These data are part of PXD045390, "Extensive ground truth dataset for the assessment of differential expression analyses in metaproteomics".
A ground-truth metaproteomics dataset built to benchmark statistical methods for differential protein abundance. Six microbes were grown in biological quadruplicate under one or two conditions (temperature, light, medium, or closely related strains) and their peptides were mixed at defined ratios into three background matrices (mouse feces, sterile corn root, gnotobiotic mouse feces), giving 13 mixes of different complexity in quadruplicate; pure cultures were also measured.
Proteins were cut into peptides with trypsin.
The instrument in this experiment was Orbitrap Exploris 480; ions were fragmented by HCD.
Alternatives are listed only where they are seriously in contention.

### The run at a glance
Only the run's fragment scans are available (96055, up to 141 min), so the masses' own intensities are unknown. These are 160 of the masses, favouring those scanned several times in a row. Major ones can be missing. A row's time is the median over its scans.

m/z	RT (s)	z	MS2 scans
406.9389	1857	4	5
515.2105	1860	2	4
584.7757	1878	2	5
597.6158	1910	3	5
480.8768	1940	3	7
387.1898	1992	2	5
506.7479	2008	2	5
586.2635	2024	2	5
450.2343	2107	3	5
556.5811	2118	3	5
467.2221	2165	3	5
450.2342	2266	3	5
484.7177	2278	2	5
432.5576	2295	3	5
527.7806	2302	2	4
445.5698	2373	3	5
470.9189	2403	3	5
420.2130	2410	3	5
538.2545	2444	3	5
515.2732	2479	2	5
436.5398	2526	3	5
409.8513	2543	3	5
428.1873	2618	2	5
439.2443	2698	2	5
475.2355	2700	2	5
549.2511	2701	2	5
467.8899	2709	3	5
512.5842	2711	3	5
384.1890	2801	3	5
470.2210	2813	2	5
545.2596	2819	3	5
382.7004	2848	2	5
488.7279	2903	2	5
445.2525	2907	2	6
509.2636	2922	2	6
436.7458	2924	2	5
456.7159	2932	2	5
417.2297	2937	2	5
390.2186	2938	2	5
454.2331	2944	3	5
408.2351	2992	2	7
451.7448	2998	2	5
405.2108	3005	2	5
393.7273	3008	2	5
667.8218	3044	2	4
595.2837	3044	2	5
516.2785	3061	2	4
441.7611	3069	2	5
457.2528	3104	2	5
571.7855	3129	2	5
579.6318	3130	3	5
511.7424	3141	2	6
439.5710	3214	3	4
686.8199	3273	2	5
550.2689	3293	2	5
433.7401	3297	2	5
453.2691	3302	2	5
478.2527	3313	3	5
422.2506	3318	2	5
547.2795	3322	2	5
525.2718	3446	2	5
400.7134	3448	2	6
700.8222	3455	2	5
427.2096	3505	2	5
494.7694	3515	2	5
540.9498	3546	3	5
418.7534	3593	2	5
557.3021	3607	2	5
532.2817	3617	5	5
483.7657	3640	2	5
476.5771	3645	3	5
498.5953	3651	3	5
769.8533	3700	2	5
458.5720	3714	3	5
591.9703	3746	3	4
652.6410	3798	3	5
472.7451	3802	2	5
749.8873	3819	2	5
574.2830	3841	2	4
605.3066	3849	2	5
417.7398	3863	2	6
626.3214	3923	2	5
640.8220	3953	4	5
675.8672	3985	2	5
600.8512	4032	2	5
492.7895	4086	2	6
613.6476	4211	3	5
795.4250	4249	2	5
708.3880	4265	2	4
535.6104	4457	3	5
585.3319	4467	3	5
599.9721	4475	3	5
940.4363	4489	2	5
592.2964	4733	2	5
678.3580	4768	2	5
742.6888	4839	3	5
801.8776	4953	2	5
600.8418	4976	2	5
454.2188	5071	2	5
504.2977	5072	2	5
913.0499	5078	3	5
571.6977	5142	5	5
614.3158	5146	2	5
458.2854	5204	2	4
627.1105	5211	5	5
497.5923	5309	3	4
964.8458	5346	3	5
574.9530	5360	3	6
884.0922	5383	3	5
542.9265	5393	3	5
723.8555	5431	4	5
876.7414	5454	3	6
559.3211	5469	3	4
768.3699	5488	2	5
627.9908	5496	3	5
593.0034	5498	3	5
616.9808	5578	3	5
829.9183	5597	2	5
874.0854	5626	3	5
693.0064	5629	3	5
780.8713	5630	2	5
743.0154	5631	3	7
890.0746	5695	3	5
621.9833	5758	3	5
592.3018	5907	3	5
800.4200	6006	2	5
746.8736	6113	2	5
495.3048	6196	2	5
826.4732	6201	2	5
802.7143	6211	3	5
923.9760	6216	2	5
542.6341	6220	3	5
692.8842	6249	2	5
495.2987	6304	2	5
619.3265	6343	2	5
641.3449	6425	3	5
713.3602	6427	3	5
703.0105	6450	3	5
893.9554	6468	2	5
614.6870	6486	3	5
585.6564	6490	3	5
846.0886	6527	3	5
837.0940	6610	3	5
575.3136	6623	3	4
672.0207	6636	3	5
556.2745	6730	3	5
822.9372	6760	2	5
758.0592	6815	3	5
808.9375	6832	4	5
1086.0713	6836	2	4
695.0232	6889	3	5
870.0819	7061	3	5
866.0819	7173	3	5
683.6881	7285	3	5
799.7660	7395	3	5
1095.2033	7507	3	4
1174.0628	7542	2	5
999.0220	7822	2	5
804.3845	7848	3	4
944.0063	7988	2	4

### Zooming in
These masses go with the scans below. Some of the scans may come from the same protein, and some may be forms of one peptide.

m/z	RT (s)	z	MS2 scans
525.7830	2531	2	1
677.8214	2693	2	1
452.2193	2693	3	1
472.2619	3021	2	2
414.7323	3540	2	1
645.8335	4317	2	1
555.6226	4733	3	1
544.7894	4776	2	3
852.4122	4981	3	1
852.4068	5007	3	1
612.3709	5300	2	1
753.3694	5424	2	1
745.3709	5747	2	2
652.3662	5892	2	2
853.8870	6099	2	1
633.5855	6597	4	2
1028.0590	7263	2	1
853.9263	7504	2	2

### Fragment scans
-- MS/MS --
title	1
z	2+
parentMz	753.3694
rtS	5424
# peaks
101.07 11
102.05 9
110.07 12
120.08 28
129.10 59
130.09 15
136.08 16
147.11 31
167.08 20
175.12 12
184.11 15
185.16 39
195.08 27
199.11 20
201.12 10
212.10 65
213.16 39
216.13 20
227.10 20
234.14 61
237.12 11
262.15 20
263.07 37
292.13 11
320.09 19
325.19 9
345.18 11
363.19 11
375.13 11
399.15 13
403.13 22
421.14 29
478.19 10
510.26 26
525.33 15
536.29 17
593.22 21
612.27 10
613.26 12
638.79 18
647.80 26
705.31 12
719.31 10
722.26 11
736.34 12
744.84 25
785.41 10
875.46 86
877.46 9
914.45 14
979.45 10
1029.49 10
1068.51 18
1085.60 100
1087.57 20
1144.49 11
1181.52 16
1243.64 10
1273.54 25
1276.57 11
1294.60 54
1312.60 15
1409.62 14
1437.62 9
Labelled peaks:
147.11,y1+
536.29,y4+
875.46,y7+
1085.60,y9+
263.07,b2+
320.09,b3+
421.14,b4+
129.10,y1-H2O+
130.09,y1-NH3+
403.13,b4-H2O+
613.26,b6-H2O+
101.07,imm(Q)
102.05,imm(E)
120.08,imm(F)
Peptide: M[Oxidation]DGTPLPEINQFK, 0.99

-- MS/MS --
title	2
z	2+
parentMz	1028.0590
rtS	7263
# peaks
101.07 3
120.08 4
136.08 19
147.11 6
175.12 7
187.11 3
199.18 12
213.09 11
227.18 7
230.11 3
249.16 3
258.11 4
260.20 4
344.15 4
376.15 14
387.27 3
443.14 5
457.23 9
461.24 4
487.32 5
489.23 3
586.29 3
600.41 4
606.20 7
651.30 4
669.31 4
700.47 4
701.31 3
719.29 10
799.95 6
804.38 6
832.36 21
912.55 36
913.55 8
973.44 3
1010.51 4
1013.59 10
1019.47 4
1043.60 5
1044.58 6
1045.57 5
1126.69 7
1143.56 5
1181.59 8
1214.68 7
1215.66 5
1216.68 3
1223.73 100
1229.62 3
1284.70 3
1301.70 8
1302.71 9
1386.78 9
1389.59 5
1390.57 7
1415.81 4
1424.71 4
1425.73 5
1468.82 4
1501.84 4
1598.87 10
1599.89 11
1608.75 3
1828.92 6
Labelled peaks:
175.12,y1+
387.27,y3+
700.47,y6+
912.55,y8+
1013.59,y9+
1126.69,y10+
1223.73,y11+
1386.78,y12+
1501.84,y13+
1598.87,y14+
799.95,y14++
1828.92,y16+
227.18,b2+
457.23,b4+
669.31,b6+
832.36,b7+
1143.56,b10+
651.30,b6-H2O+
199.18,a2+
804.38,a7+
213.09,DP internal
344.15,IDD internal
376.15,PDY internal
443.14,DDPD internal
489.23,DYPL internal
136.08,imm(Y)
Peptide: IIDDPDYPLTPDTVLVLR, 0.99
Probable second peptide in the scan: SVADAQEQDTSAADYLLSGDNGSAIIQVIK [z=3] - y1+ 147.11, b2+ 187.11, y2+ 260.20, y4+ 487.32, y5+ 600.41, b7+ 701.31, y12+ 1214.68, y13+ 1301.70

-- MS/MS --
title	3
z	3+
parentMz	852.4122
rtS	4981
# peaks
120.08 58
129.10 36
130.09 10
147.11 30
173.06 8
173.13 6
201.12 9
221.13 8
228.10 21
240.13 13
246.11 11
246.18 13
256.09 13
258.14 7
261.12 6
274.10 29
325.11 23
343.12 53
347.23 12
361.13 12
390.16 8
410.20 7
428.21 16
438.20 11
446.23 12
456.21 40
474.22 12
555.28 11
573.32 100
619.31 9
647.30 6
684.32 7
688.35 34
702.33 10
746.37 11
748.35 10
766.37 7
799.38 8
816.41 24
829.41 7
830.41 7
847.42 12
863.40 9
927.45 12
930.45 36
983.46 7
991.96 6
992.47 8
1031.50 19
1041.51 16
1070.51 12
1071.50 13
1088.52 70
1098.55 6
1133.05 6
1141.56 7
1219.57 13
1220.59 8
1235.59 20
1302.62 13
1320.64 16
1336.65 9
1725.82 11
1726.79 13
Labelled peaks:
147.11,y1+
246.18,y2+
347.23,y3+
573.32,y5+
688.35,y6+
816.41,y7+
930.45,y8+
1031.50,y9+
1088.52,y10+
1235.59,y11+
863.40,y15++
927.45,y16++
1041.51,y18++
1141.56,y20++
1220.59,y22++
173.06,b2+
274.10,b3+
361.13,b4+
474.22,b5+
702.33,b7+
1320.64,b12+
991.96,b18++
129.10,y1-H2O+
130.09,y1-NH3+
799.38,y7-NH3+
1070.51,y10-H2O+
1071.50,y10-NH3+
983.46,y17-NH3++
1133.05,y20-NH3++
256.09,b3-H2O+
343.12,b4-H2O+
456.21,b5-H2O+
555.28,b6-H2O+
684.32,b7-H2O+
1302.62,b12-H2O+
246.11,a3+
446.23,a5+
173.13,SI-CO internal
201.12,SI internal
240.13,EK-H2O internal
258.14,EK internal
261.12,PY internal
390.16,PYE internal
120.08,imm(F)
Peptide: DGTSIVEKPYETFGTNQDPETVK, 0.99

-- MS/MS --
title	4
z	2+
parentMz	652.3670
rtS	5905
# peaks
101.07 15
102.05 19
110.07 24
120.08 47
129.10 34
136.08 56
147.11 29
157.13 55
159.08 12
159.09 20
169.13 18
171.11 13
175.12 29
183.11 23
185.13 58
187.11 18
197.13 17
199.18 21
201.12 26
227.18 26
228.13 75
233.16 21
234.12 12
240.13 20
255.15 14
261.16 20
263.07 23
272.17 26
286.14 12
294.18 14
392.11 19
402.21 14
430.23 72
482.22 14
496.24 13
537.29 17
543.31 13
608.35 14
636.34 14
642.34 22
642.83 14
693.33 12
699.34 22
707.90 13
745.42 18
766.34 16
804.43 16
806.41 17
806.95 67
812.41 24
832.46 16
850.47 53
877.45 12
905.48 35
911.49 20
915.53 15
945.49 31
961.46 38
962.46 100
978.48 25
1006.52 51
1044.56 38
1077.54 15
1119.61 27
Labelled peaks:
147.11,y1+
430.23,y4+
543.31,y5+
804.43,y7+
905.48,y8+
1006.52,y9+
1119.61,y10+
185.13,b2+
129.10,y1-H2O+
157.13,a2+
120.08,imm(F)
Peptide: ALLTTNFLPADK, 0.99

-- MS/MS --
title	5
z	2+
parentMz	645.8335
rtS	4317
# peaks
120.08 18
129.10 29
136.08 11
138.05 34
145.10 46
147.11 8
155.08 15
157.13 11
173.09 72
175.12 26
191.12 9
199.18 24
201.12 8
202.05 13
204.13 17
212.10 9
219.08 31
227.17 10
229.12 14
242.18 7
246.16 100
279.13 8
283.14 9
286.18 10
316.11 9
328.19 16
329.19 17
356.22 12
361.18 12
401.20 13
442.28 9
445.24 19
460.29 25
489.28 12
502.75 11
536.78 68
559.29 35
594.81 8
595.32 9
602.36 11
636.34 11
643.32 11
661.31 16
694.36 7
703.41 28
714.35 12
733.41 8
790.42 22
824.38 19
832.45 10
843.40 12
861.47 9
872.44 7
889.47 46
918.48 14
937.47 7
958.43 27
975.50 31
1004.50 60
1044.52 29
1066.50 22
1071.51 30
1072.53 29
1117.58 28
Labelled peaks:
175.12,y1+
733.41,y6+
790.42,y7+
861.47,y8+
918.48,y9+
975.50,y10+
536.78,y11++
191.12,a2+
120.08,imm(F)
Peptide: FAPGGAGTINMVR, 0.99

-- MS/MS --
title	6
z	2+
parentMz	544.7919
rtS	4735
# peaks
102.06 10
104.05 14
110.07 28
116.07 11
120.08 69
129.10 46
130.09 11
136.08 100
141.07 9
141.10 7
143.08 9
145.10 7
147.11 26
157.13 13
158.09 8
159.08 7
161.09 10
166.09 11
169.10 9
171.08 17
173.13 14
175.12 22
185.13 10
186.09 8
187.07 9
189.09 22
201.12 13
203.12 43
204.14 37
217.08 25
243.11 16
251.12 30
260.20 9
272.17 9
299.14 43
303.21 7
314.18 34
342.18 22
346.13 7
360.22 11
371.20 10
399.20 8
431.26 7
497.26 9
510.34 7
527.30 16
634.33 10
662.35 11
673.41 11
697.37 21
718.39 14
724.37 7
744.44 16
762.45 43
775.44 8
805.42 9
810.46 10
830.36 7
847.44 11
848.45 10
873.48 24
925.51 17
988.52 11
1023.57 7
Labelled peaks:
147.11,y1+
260.20,y2+
762.45,y7+
925.51,y8+
129.10,y1-H2O+
130.09,y1-NH3+
299.14,a2+
120.08,imm(F)
136.08,imm(Y)
Peptide: YYGQFAVLK, 0.80

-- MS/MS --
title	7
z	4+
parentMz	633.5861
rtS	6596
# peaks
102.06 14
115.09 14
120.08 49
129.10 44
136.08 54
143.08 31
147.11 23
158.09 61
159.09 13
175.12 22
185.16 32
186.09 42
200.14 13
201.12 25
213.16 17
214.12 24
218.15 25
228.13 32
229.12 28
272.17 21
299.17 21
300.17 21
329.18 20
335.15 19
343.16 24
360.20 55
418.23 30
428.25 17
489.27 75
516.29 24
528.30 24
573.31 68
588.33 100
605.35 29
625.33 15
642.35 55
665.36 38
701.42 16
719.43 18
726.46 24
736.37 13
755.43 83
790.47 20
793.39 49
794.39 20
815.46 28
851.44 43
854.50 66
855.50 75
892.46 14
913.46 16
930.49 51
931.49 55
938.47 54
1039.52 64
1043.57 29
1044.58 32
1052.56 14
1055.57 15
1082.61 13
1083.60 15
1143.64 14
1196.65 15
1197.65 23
Labelled peaks: no assignments
Peptide: unidentified
Part of the spectrum fits: IKADDVIVIDNLVAAEAK [z=3] - y1+ 147.11, y2+ 218.15, y4+ 418.23, b4+ 428.25, y5+ 489.27, y6+ 588.33, b6+ 642.35, y7+ 701.42, b7+ 755.43, y8+ 815.46, b8+ 854.50, y9+ 930.49, y10+ 1043.57, b10+ 1082.61, b11+ 1196.65

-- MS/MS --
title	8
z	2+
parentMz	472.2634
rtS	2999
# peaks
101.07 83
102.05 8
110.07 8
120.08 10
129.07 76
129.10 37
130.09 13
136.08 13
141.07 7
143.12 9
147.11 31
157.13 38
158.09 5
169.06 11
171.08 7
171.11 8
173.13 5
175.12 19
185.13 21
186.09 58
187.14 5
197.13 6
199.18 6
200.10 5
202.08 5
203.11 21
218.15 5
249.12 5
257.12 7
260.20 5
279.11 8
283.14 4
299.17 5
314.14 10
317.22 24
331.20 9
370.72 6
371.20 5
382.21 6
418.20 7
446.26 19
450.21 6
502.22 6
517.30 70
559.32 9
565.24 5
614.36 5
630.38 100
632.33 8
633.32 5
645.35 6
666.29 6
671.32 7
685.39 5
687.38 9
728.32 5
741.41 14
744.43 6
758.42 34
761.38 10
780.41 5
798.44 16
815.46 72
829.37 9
Labelled peaks:
147.11,y1+
260.20,y2+
317.22,y3+
446.26,y4+
517.30,y5+
630.38,y6+
815.46,y8+
129.07,b2+
186.09,b3+
314.14,b4+
129.10,y1-H2O+
130.09,y1-NH3+
741.41,y7-NH3+
370.72,y7-H2O++
798.44,y8-NH3+
101.07,a2+
158.09,a3+
143.12,GL-CO internal
157.13,LA-CO internal
171.11,GL internal
185.13,LA internal
257.12,AGQ internal
299.17,GQL internal
102.05,imm(E)
Peptide: GAGQLAEGLK, 0.99

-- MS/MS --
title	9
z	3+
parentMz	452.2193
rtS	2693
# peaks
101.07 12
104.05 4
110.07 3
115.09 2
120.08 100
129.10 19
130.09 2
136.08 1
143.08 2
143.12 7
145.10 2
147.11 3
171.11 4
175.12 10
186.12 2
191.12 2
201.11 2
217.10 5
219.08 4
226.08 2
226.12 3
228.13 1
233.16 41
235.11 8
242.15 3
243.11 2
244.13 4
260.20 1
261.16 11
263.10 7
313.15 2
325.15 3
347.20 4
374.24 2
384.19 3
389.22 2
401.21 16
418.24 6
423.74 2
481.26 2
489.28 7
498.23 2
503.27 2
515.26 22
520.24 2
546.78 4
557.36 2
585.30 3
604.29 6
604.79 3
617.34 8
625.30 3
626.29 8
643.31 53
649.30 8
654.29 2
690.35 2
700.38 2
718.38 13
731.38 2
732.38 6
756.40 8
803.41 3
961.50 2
Labelled peaks:
175.12,y1+
347.20,y3+
418.24,y4+
489.28,y5+
617.34,y6+
718.38,y7+
423.74,y8++
961.50,y9+
481.26,y9++
546.78,y10++
604.29,y11++
263.10,b2+
401.21,y4-NH3+
201.11,y4-NH3++
700.38,y7-H2O+
235.11,a2+
115.09,AA-CO internal
143.08,AA internal
244.13,DK internal
101.07,imm(Q)
104.05,imm(M)
120.08,imm(F)
Peptide: FDMDKTQAAATR, 0.99
Probable second peptide in the scan: FLQNPER [z=2] - b2+ 261.16, b3+ 389.22, y4+ 515.26, y5+ 643.31, y6+ 756.40

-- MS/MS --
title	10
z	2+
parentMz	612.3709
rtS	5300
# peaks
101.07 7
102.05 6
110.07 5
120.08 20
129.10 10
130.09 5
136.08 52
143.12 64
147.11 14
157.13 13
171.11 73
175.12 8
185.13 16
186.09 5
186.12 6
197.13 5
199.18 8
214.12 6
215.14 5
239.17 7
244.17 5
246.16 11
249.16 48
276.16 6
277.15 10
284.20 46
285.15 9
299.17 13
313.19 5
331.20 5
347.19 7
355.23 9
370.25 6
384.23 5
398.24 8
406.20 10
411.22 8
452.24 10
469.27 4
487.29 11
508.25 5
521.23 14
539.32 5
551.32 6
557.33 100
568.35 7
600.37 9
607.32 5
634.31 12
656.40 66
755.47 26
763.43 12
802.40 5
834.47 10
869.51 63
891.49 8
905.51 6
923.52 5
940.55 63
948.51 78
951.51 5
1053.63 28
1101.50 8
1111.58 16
Labelled peaks:
147.11,y1+
276.16,y2+
347.19,y3+
557.33,y5+
656.40,y6+
755.47,y7+
869.51,y8+
940.55,y9+
1053.63,y10+
171.11,b2+
284.20,b3+
355.23,b4+
568.35,b6+
129.10,y1-H2O+
130.09,y1-NH3+
539.32,y5-H2O+
923.52,y9-NH3+
551.32,b6-NH3+
143.12,a2+
157.13,LA-CO internal
185.13,LA internal
186.09,AN internal
186.12,NV-CO internal
197.13,VP internal
214.12,NV internal
285.15,ANV internal
299.17,LAN internal
313.19,NVV internal
384.23,ANVV internal
398.24,VLAN internal
411.22,PLAE internal
102.05,imm(E)
Peptide: AVLANVVPLAEK, 0.99
Probable second peptide in the scan: LTELSEEQAAYIGVSPK [z=3] - b2+ 215.14, y2+ 244.17, y3+ 331.20, y5+ 487.29, y6+ 600.37, y7+ 763.43, y8+ 834.47, y9+ 905.51

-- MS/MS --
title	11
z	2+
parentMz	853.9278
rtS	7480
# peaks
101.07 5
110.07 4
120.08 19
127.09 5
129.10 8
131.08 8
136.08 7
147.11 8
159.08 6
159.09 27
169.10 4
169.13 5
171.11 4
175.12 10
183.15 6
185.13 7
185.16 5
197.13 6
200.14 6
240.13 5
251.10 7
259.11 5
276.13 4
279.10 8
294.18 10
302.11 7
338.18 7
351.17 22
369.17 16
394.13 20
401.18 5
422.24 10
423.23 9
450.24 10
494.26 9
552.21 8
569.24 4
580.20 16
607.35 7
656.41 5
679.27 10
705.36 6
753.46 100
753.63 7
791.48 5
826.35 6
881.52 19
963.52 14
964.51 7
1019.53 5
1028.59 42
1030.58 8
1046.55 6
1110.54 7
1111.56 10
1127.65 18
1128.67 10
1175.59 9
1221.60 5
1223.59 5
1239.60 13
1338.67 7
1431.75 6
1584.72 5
Labelled peaks:
175.12,y1+
656.41,y6+
753.46,y7+
881.52,y8+
1028.59,y9+
1127.65,y10+
279.10,b2+
394.13,b3+
580.20,b4+
679.27,b5+
826.35,b6+
251.10,a2+
552.21,a4+
131.08,GT-CO internal
159.08,GT internal
276.13,FQ internal
302.11,DW internal
401.18,DWV internal
101.07,imm(Q)
120.08,imm(F)
136.08,imm(Y)
159.09,imm(W)
Peptide: DYDWVFQPPGTLLR, 0.99

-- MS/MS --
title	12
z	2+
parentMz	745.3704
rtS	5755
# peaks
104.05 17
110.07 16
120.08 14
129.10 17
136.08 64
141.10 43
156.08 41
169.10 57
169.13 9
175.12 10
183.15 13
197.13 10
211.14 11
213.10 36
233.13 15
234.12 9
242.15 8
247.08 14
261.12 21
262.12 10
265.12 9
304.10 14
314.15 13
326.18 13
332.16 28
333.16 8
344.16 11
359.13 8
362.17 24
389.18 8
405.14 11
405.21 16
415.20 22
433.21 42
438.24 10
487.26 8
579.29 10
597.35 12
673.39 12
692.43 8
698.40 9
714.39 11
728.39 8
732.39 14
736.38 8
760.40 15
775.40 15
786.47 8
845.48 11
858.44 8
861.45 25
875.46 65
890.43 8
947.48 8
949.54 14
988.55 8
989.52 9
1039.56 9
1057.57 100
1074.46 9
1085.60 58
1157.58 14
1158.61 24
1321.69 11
Against scan 1, this peptide measures about 16.00 Da lighter. Recurring here: that scan's y7+ and y9+. Moved by the same mass: that scan's b2+ to 247.08, b3+ to 304.10, b4+ to 405.14.
Labelled peaks:
875.46,y7+
438.24,y7++
988.55,y8+
1085.60,y9+
247.08,b2+
304.10,b3+
405.14,b4+
129.10,y1-H2O+
405.21,y3-NH3+
760.40,y6-H2O+
858.44,y7-NH3+
104.05,imm(M)
120.08,imm(F)
Peptide: MDGTPLPEINQFK, 0.90

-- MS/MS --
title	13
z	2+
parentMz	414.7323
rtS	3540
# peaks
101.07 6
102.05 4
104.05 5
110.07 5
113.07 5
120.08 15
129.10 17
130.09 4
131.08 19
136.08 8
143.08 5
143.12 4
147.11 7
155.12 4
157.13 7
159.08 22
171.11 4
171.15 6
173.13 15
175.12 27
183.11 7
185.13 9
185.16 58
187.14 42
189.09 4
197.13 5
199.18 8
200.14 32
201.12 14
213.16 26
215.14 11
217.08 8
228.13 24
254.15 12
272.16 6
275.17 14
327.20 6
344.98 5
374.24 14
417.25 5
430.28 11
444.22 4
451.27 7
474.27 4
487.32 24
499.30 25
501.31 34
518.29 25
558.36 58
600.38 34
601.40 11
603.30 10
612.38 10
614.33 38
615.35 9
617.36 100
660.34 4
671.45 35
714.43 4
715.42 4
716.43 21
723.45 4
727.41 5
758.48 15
Labelled peaks:
175.12,y1+
499.30,y4+
612.38,y5+
727.41,y6+
217.08,b2+
189.09,a2+
Peptide: TDLPNLR, 0.55
Probable second peptide in the scan: ASLALVGAK [z=2] - y1+ 147.11, b2+ 159.08, b3+ 272.16, y3+ 275.17, y4+ 374.24, y5+ 487.32, y6+ 558.36, y7+ 671.45, y8+ 758.48

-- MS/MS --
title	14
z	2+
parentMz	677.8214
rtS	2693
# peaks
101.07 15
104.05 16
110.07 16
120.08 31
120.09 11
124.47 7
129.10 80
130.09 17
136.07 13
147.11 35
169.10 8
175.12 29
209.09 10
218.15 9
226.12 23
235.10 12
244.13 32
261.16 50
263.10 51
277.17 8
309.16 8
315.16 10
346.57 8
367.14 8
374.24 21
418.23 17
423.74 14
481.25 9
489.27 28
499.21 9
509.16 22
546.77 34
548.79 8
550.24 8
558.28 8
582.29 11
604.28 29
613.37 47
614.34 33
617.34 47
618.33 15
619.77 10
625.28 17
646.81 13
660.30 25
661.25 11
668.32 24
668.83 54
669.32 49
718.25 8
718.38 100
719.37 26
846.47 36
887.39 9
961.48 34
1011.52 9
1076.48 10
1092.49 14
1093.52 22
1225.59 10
The same neutral mass as scan 9, at another charge and at about the same time. The peaks in common include scan 9's y4+, y5+, y6+, y7+, y8++, y9+, y9++ and y10++.
Labelled peaks:
175.12,y1+
418.23,y4+
489.27,y5+
617.34,y6+
718.38,y7+
846.47,y8+
423.74,y8++
961.48,y9+
481.25,y9++
546.77,y10++
604.28,y11++
263.10,b2+
509.16,b4+
235.10,a2+
668.83,precursor-H2O++
669.32,precursor-NH3++
226.12,AAT-H2O internal
244.13,AAT internal
101.07,imm(Q)
104.05,imm(M)
120.08,imm(F)
Peptide: FDMDKTQAAATR, 0.99

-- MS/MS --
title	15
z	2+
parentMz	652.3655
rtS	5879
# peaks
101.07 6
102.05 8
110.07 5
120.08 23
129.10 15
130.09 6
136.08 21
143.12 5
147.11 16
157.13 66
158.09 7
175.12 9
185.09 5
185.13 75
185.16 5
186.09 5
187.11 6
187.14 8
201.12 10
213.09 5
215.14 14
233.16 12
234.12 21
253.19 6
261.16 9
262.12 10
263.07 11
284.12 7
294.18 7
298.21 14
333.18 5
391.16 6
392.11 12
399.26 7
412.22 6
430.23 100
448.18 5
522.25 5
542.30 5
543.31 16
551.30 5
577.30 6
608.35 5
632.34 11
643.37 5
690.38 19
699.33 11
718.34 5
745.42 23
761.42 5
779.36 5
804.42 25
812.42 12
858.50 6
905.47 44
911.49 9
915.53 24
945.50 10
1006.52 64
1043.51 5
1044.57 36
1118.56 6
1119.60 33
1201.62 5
The same precursor as scan 4 and at about the same time. The peaks in common include that scan's b2+, y1+, y4+, y5+, y7+, y8+, y9+ and y10+.
Labelled peaks:
147.11,y1+
333.18,y3+
430.23,y4+
543.31,y5+
690.38,y6+
804.42,y7+
905.47,y8+
1006.52,y9+
1119.60,y10+
185.13,b2+
298.21,b3+
399.26,b4+
761.42,b7+
129.10,y1-H2O+
130.09,y1-NH3+
412.22,y4-H2O+
551.30,y10-H2O++
157.13,a2+
187.14,LT-CO internal
215.14,LT internal
233.16,FL-CO internal
261.16,FL internal
284.12,PAD internal
120.08,imm(F)
Peptide: ALLTTNFLPADK, 0.99
Probable second peptide in the scan: NFEGIITNLER [z=2] - y1+ 175.12, b2+ 262.12, b3+ 391.16, b4+ 448.18, y5+ 632.34, y6+ 745.42, y7+ 858.50, y8+ 915.53, y9+ 1044.57

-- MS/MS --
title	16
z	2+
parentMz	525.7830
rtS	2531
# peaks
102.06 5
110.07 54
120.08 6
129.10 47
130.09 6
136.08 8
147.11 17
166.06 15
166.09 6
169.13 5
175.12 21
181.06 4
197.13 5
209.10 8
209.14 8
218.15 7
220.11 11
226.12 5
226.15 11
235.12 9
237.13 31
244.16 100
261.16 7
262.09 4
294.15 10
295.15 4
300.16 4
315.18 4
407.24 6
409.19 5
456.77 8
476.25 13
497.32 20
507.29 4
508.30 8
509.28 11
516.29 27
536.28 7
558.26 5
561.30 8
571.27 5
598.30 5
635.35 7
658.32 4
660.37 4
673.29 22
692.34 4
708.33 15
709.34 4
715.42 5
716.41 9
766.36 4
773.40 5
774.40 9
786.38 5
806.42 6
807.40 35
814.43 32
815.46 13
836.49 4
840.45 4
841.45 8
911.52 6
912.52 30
Labelled peaks:
147.11,y1+
244.16,y2+
814.43,y8+
476.25,y9++
237.13,b2+
294.15,b3+
407.24,b4+
536.28,b5+
635.35,b6+
807.40,b8+
129.10,y1-H2O+
130.09,y1-NH3+
226.15,y2-H2O+
209.14,a2+
300.16,GIE internal
102.06,imm(E)
110.07,imm(H)
Peptide: VHGIEVGDPK, 0.99

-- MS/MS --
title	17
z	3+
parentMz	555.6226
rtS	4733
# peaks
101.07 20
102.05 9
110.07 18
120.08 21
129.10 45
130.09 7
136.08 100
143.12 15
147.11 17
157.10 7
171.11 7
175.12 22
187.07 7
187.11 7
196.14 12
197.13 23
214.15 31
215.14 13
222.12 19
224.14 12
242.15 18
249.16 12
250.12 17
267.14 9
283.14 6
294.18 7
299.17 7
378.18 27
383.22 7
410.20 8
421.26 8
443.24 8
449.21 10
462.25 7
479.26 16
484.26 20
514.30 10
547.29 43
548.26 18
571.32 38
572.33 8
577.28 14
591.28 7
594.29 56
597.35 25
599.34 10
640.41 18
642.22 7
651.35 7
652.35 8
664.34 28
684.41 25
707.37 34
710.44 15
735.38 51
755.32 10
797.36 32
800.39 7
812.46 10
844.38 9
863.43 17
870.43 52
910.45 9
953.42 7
Labelled peaks: no assignments
Peptide: unknown

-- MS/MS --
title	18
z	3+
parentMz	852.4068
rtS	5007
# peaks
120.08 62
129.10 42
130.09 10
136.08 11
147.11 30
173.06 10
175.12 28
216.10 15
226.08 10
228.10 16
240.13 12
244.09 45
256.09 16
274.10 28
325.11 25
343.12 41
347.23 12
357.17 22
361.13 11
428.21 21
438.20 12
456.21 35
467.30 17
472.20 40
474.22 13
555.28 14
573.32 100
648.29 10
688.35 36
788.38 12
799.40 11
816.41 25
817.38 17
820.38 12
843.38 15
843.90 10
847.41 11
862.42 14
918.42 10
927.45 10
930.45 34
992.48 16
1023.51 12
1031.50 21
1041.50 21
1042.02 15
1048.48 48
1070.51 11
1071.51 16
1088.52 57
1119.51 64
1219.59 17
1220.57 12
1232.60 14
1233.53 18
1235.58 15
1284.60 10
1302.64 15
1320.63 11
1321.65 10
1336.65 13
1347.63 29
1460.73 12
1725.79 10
The same precursor as scan 3 and at about the same time. Recurring here: scan 3's y6+, y7+, y8+, y9+, y10+, y11+, y16++ and y18++.
Labelled peaks:
147.11,y1+
347.23,y3+
573.32,y5+
688.35,y6+
816.41,y7+
930.45,y8+
1031.50,y9+
1088.52,y10+
1235.58,y11+
1725.79,y15+
927.45,y16++
1041.50,y18++
173.06,b2+
274.10,b3+
361.13,b4+
474.22,b5+
1219.59,b11+
1320.63,b12+
129.10,y1-H2O+
130.09,y1-NH3+
1070.51,y10-H2O+
256.09,b3-H2O+
343.12,b4-H2O+
456.21,b5-H2O+
555.28,b6-H2O+
216.10,TN internal
244.09,QD internal
120.08,imm(F)
136.08,imm(Y)
Peptide: DGTSIVEKPYETFGTNQDPETVK, 0.99

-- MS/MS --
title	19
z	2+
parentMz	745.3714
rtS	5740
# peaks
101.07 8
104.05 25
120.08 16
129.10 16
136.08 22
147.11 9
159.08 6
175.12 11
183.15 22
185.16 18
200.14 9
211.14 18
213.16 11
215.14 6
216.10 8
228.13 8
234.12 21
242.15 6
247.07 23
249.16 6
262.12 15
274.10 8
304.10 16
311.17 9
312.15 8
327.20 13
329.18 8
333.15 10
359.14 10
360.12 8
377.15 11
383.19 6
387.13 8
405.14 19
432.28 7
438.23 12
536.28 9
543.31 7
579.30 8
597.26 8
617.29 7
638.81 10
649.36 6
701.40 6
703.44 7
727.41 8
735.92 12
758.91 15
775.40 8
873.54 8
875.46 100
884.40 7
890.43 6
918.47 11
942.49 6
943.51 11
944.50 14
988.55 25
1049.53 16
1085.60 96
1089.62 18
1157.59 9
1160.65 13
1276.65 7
The same precursor as scan 12 and at about the same time. Recurring here: scan 12's b2+, b3+, b4+, y7+, y7++, y8+ and y9+.
Labelled peaks:
147.11,y1+
536.28,y4+
649.36,y5+
875.46,y7+
438.23,y7++
988.55,y8+
1085.60,y9+
543.31,y9++
247.07,b2+
304.10,b3+
405.14,b4+
129.10,y1-H2O+
387.13,b4-H2O+
597.26,b6-H2O+
377.15,a4+
159.08,GT internal
183.15,PL-CO internal
200.14,IN-CO internal
211.14,PL internal
228.13,IN internal
274.10,DGT internal
101.07,imm(Q)
104.05,imm(M)
120.08,imm(F)
Peptide: MDGTPLPEINQFK, 0.99

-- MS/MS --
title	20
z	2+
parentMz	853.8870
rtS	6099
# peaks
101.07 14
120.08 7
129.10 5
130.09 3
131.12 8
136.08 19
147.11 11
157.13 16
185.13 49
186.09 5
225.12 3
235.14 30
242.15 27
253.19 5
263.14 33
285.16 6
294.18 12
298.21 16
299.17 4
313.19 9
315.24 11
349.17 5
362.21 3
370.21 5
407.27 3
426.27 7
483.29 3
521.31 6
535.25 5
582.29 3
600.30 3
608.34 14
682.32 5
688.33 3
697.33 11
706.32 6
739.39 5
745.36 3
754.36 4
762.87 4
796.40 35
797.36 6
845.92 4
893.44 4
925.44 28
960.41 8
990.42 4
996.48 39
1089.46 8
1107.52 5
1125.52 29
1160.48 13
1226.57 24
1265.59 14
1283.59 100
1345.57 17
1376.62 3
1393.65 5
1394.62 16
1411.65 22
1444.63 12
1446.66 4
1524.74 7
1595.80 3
Labelled peaks:
147.11,y1+
349.17,y3+
535.25,y4+
682.32,y5+
960.41,y7+
1089.46,y8+
1160.48,y9+
1345.57,y11+
1444.63,y12+
263.14,b2+
362.21,b3+
129.10,y1-H2O+
130.09,y1-NH3+
235.14,a2+
285.16,VGQ internal
101.07,imm(Q)
120.08,imm(F)
136.08,imm(Y)
Peptide: YVVGQAEYDFWSDK, 0.99

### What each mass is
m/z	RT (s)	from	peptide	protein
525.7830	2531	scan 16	VHGIEVGDPK	ATP-binding component of ABC transporter (Q1MAR6)
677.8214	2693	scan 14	FDMDKTQAAATR	Metallo-beta-lactamase domain-containing protein (Q1ML12)
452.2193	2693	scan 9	FDMDKTQAAATR	Metallo-beta-lactamase domain-containing protein (Q1ML12)
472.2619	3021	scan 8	GAGQLAEGLK	Metallo-beta-lactamase domain-containing protein (Q1ML12)
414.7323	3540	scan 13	TDLPNLR (uncertain)	ATP-binding component of ABC transporter (Q1MAR6), if the peptide is right
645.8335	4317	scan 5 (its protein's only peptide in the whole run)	FAPGGAGTINMVR	Transmembrane protein (Q1MMV4) (rests on one peptide)
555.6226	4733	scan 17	unknown	-
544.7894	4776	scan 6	YYGQFAVLK (uncertain)	ATP-binding component of ABC transporter (Q1MAR6), if the peptide is right
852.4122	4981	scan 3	DGTSIVEKPYETFGTNQDPETVK	Metallo-beta-lactamase domain-containing protein (Q1ML12)
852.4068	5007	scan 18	DGTSIVEKPYETFGTNQDPETVK	Metallo-beta-lactamase domain-containing protein (Q1ML12)
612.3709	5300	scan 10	AVLANVVPLAEK	Metallo-beta-lactamase domain-containing protein (Q1ML12)
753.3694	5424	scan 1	M[Oxidation]DGTPLPEINQFK	Metallo-beta-lactamase domain-containing protein (Q1ML12)
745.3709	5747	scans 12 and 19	MDGTPLPEINQFK	Metallo-beta-lactamase domain-containing protein (Q1ML12)
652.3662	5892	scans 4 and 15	ALLTTNFLPADK	Metallo-beta-lactamase domain-containing protein (Q1ML12)
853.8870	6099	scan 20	YVVGQAEYDFWSDK	Metallo-beta-lactamase domain-containing protein (Q1ML12)
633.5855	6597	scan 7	unknown	-
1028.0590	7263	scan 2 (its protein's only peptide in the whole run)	IIDDPDYPLTPDTVLVLR	Dihydroxy-acid dehydratase (A0A154ILQ5) (rests on one peptide)
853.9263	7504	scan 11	DYDWVFQPPGTLLR	LysR family transcriptional regulator (Q1MD70)

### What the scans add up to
- Scans 1, 3, 4, 8, 9, 10, 12, 14, 15, 18, 19 and 20: 7 peptides of Metallo-beta-lactamase domain-containing protein (RL0846, Q1ML12, Rhizobium johnstonii). These scans cover residues 46-58, 69-103, 134-143, 181-194, 207-218 and 279-290 of its 335 residues.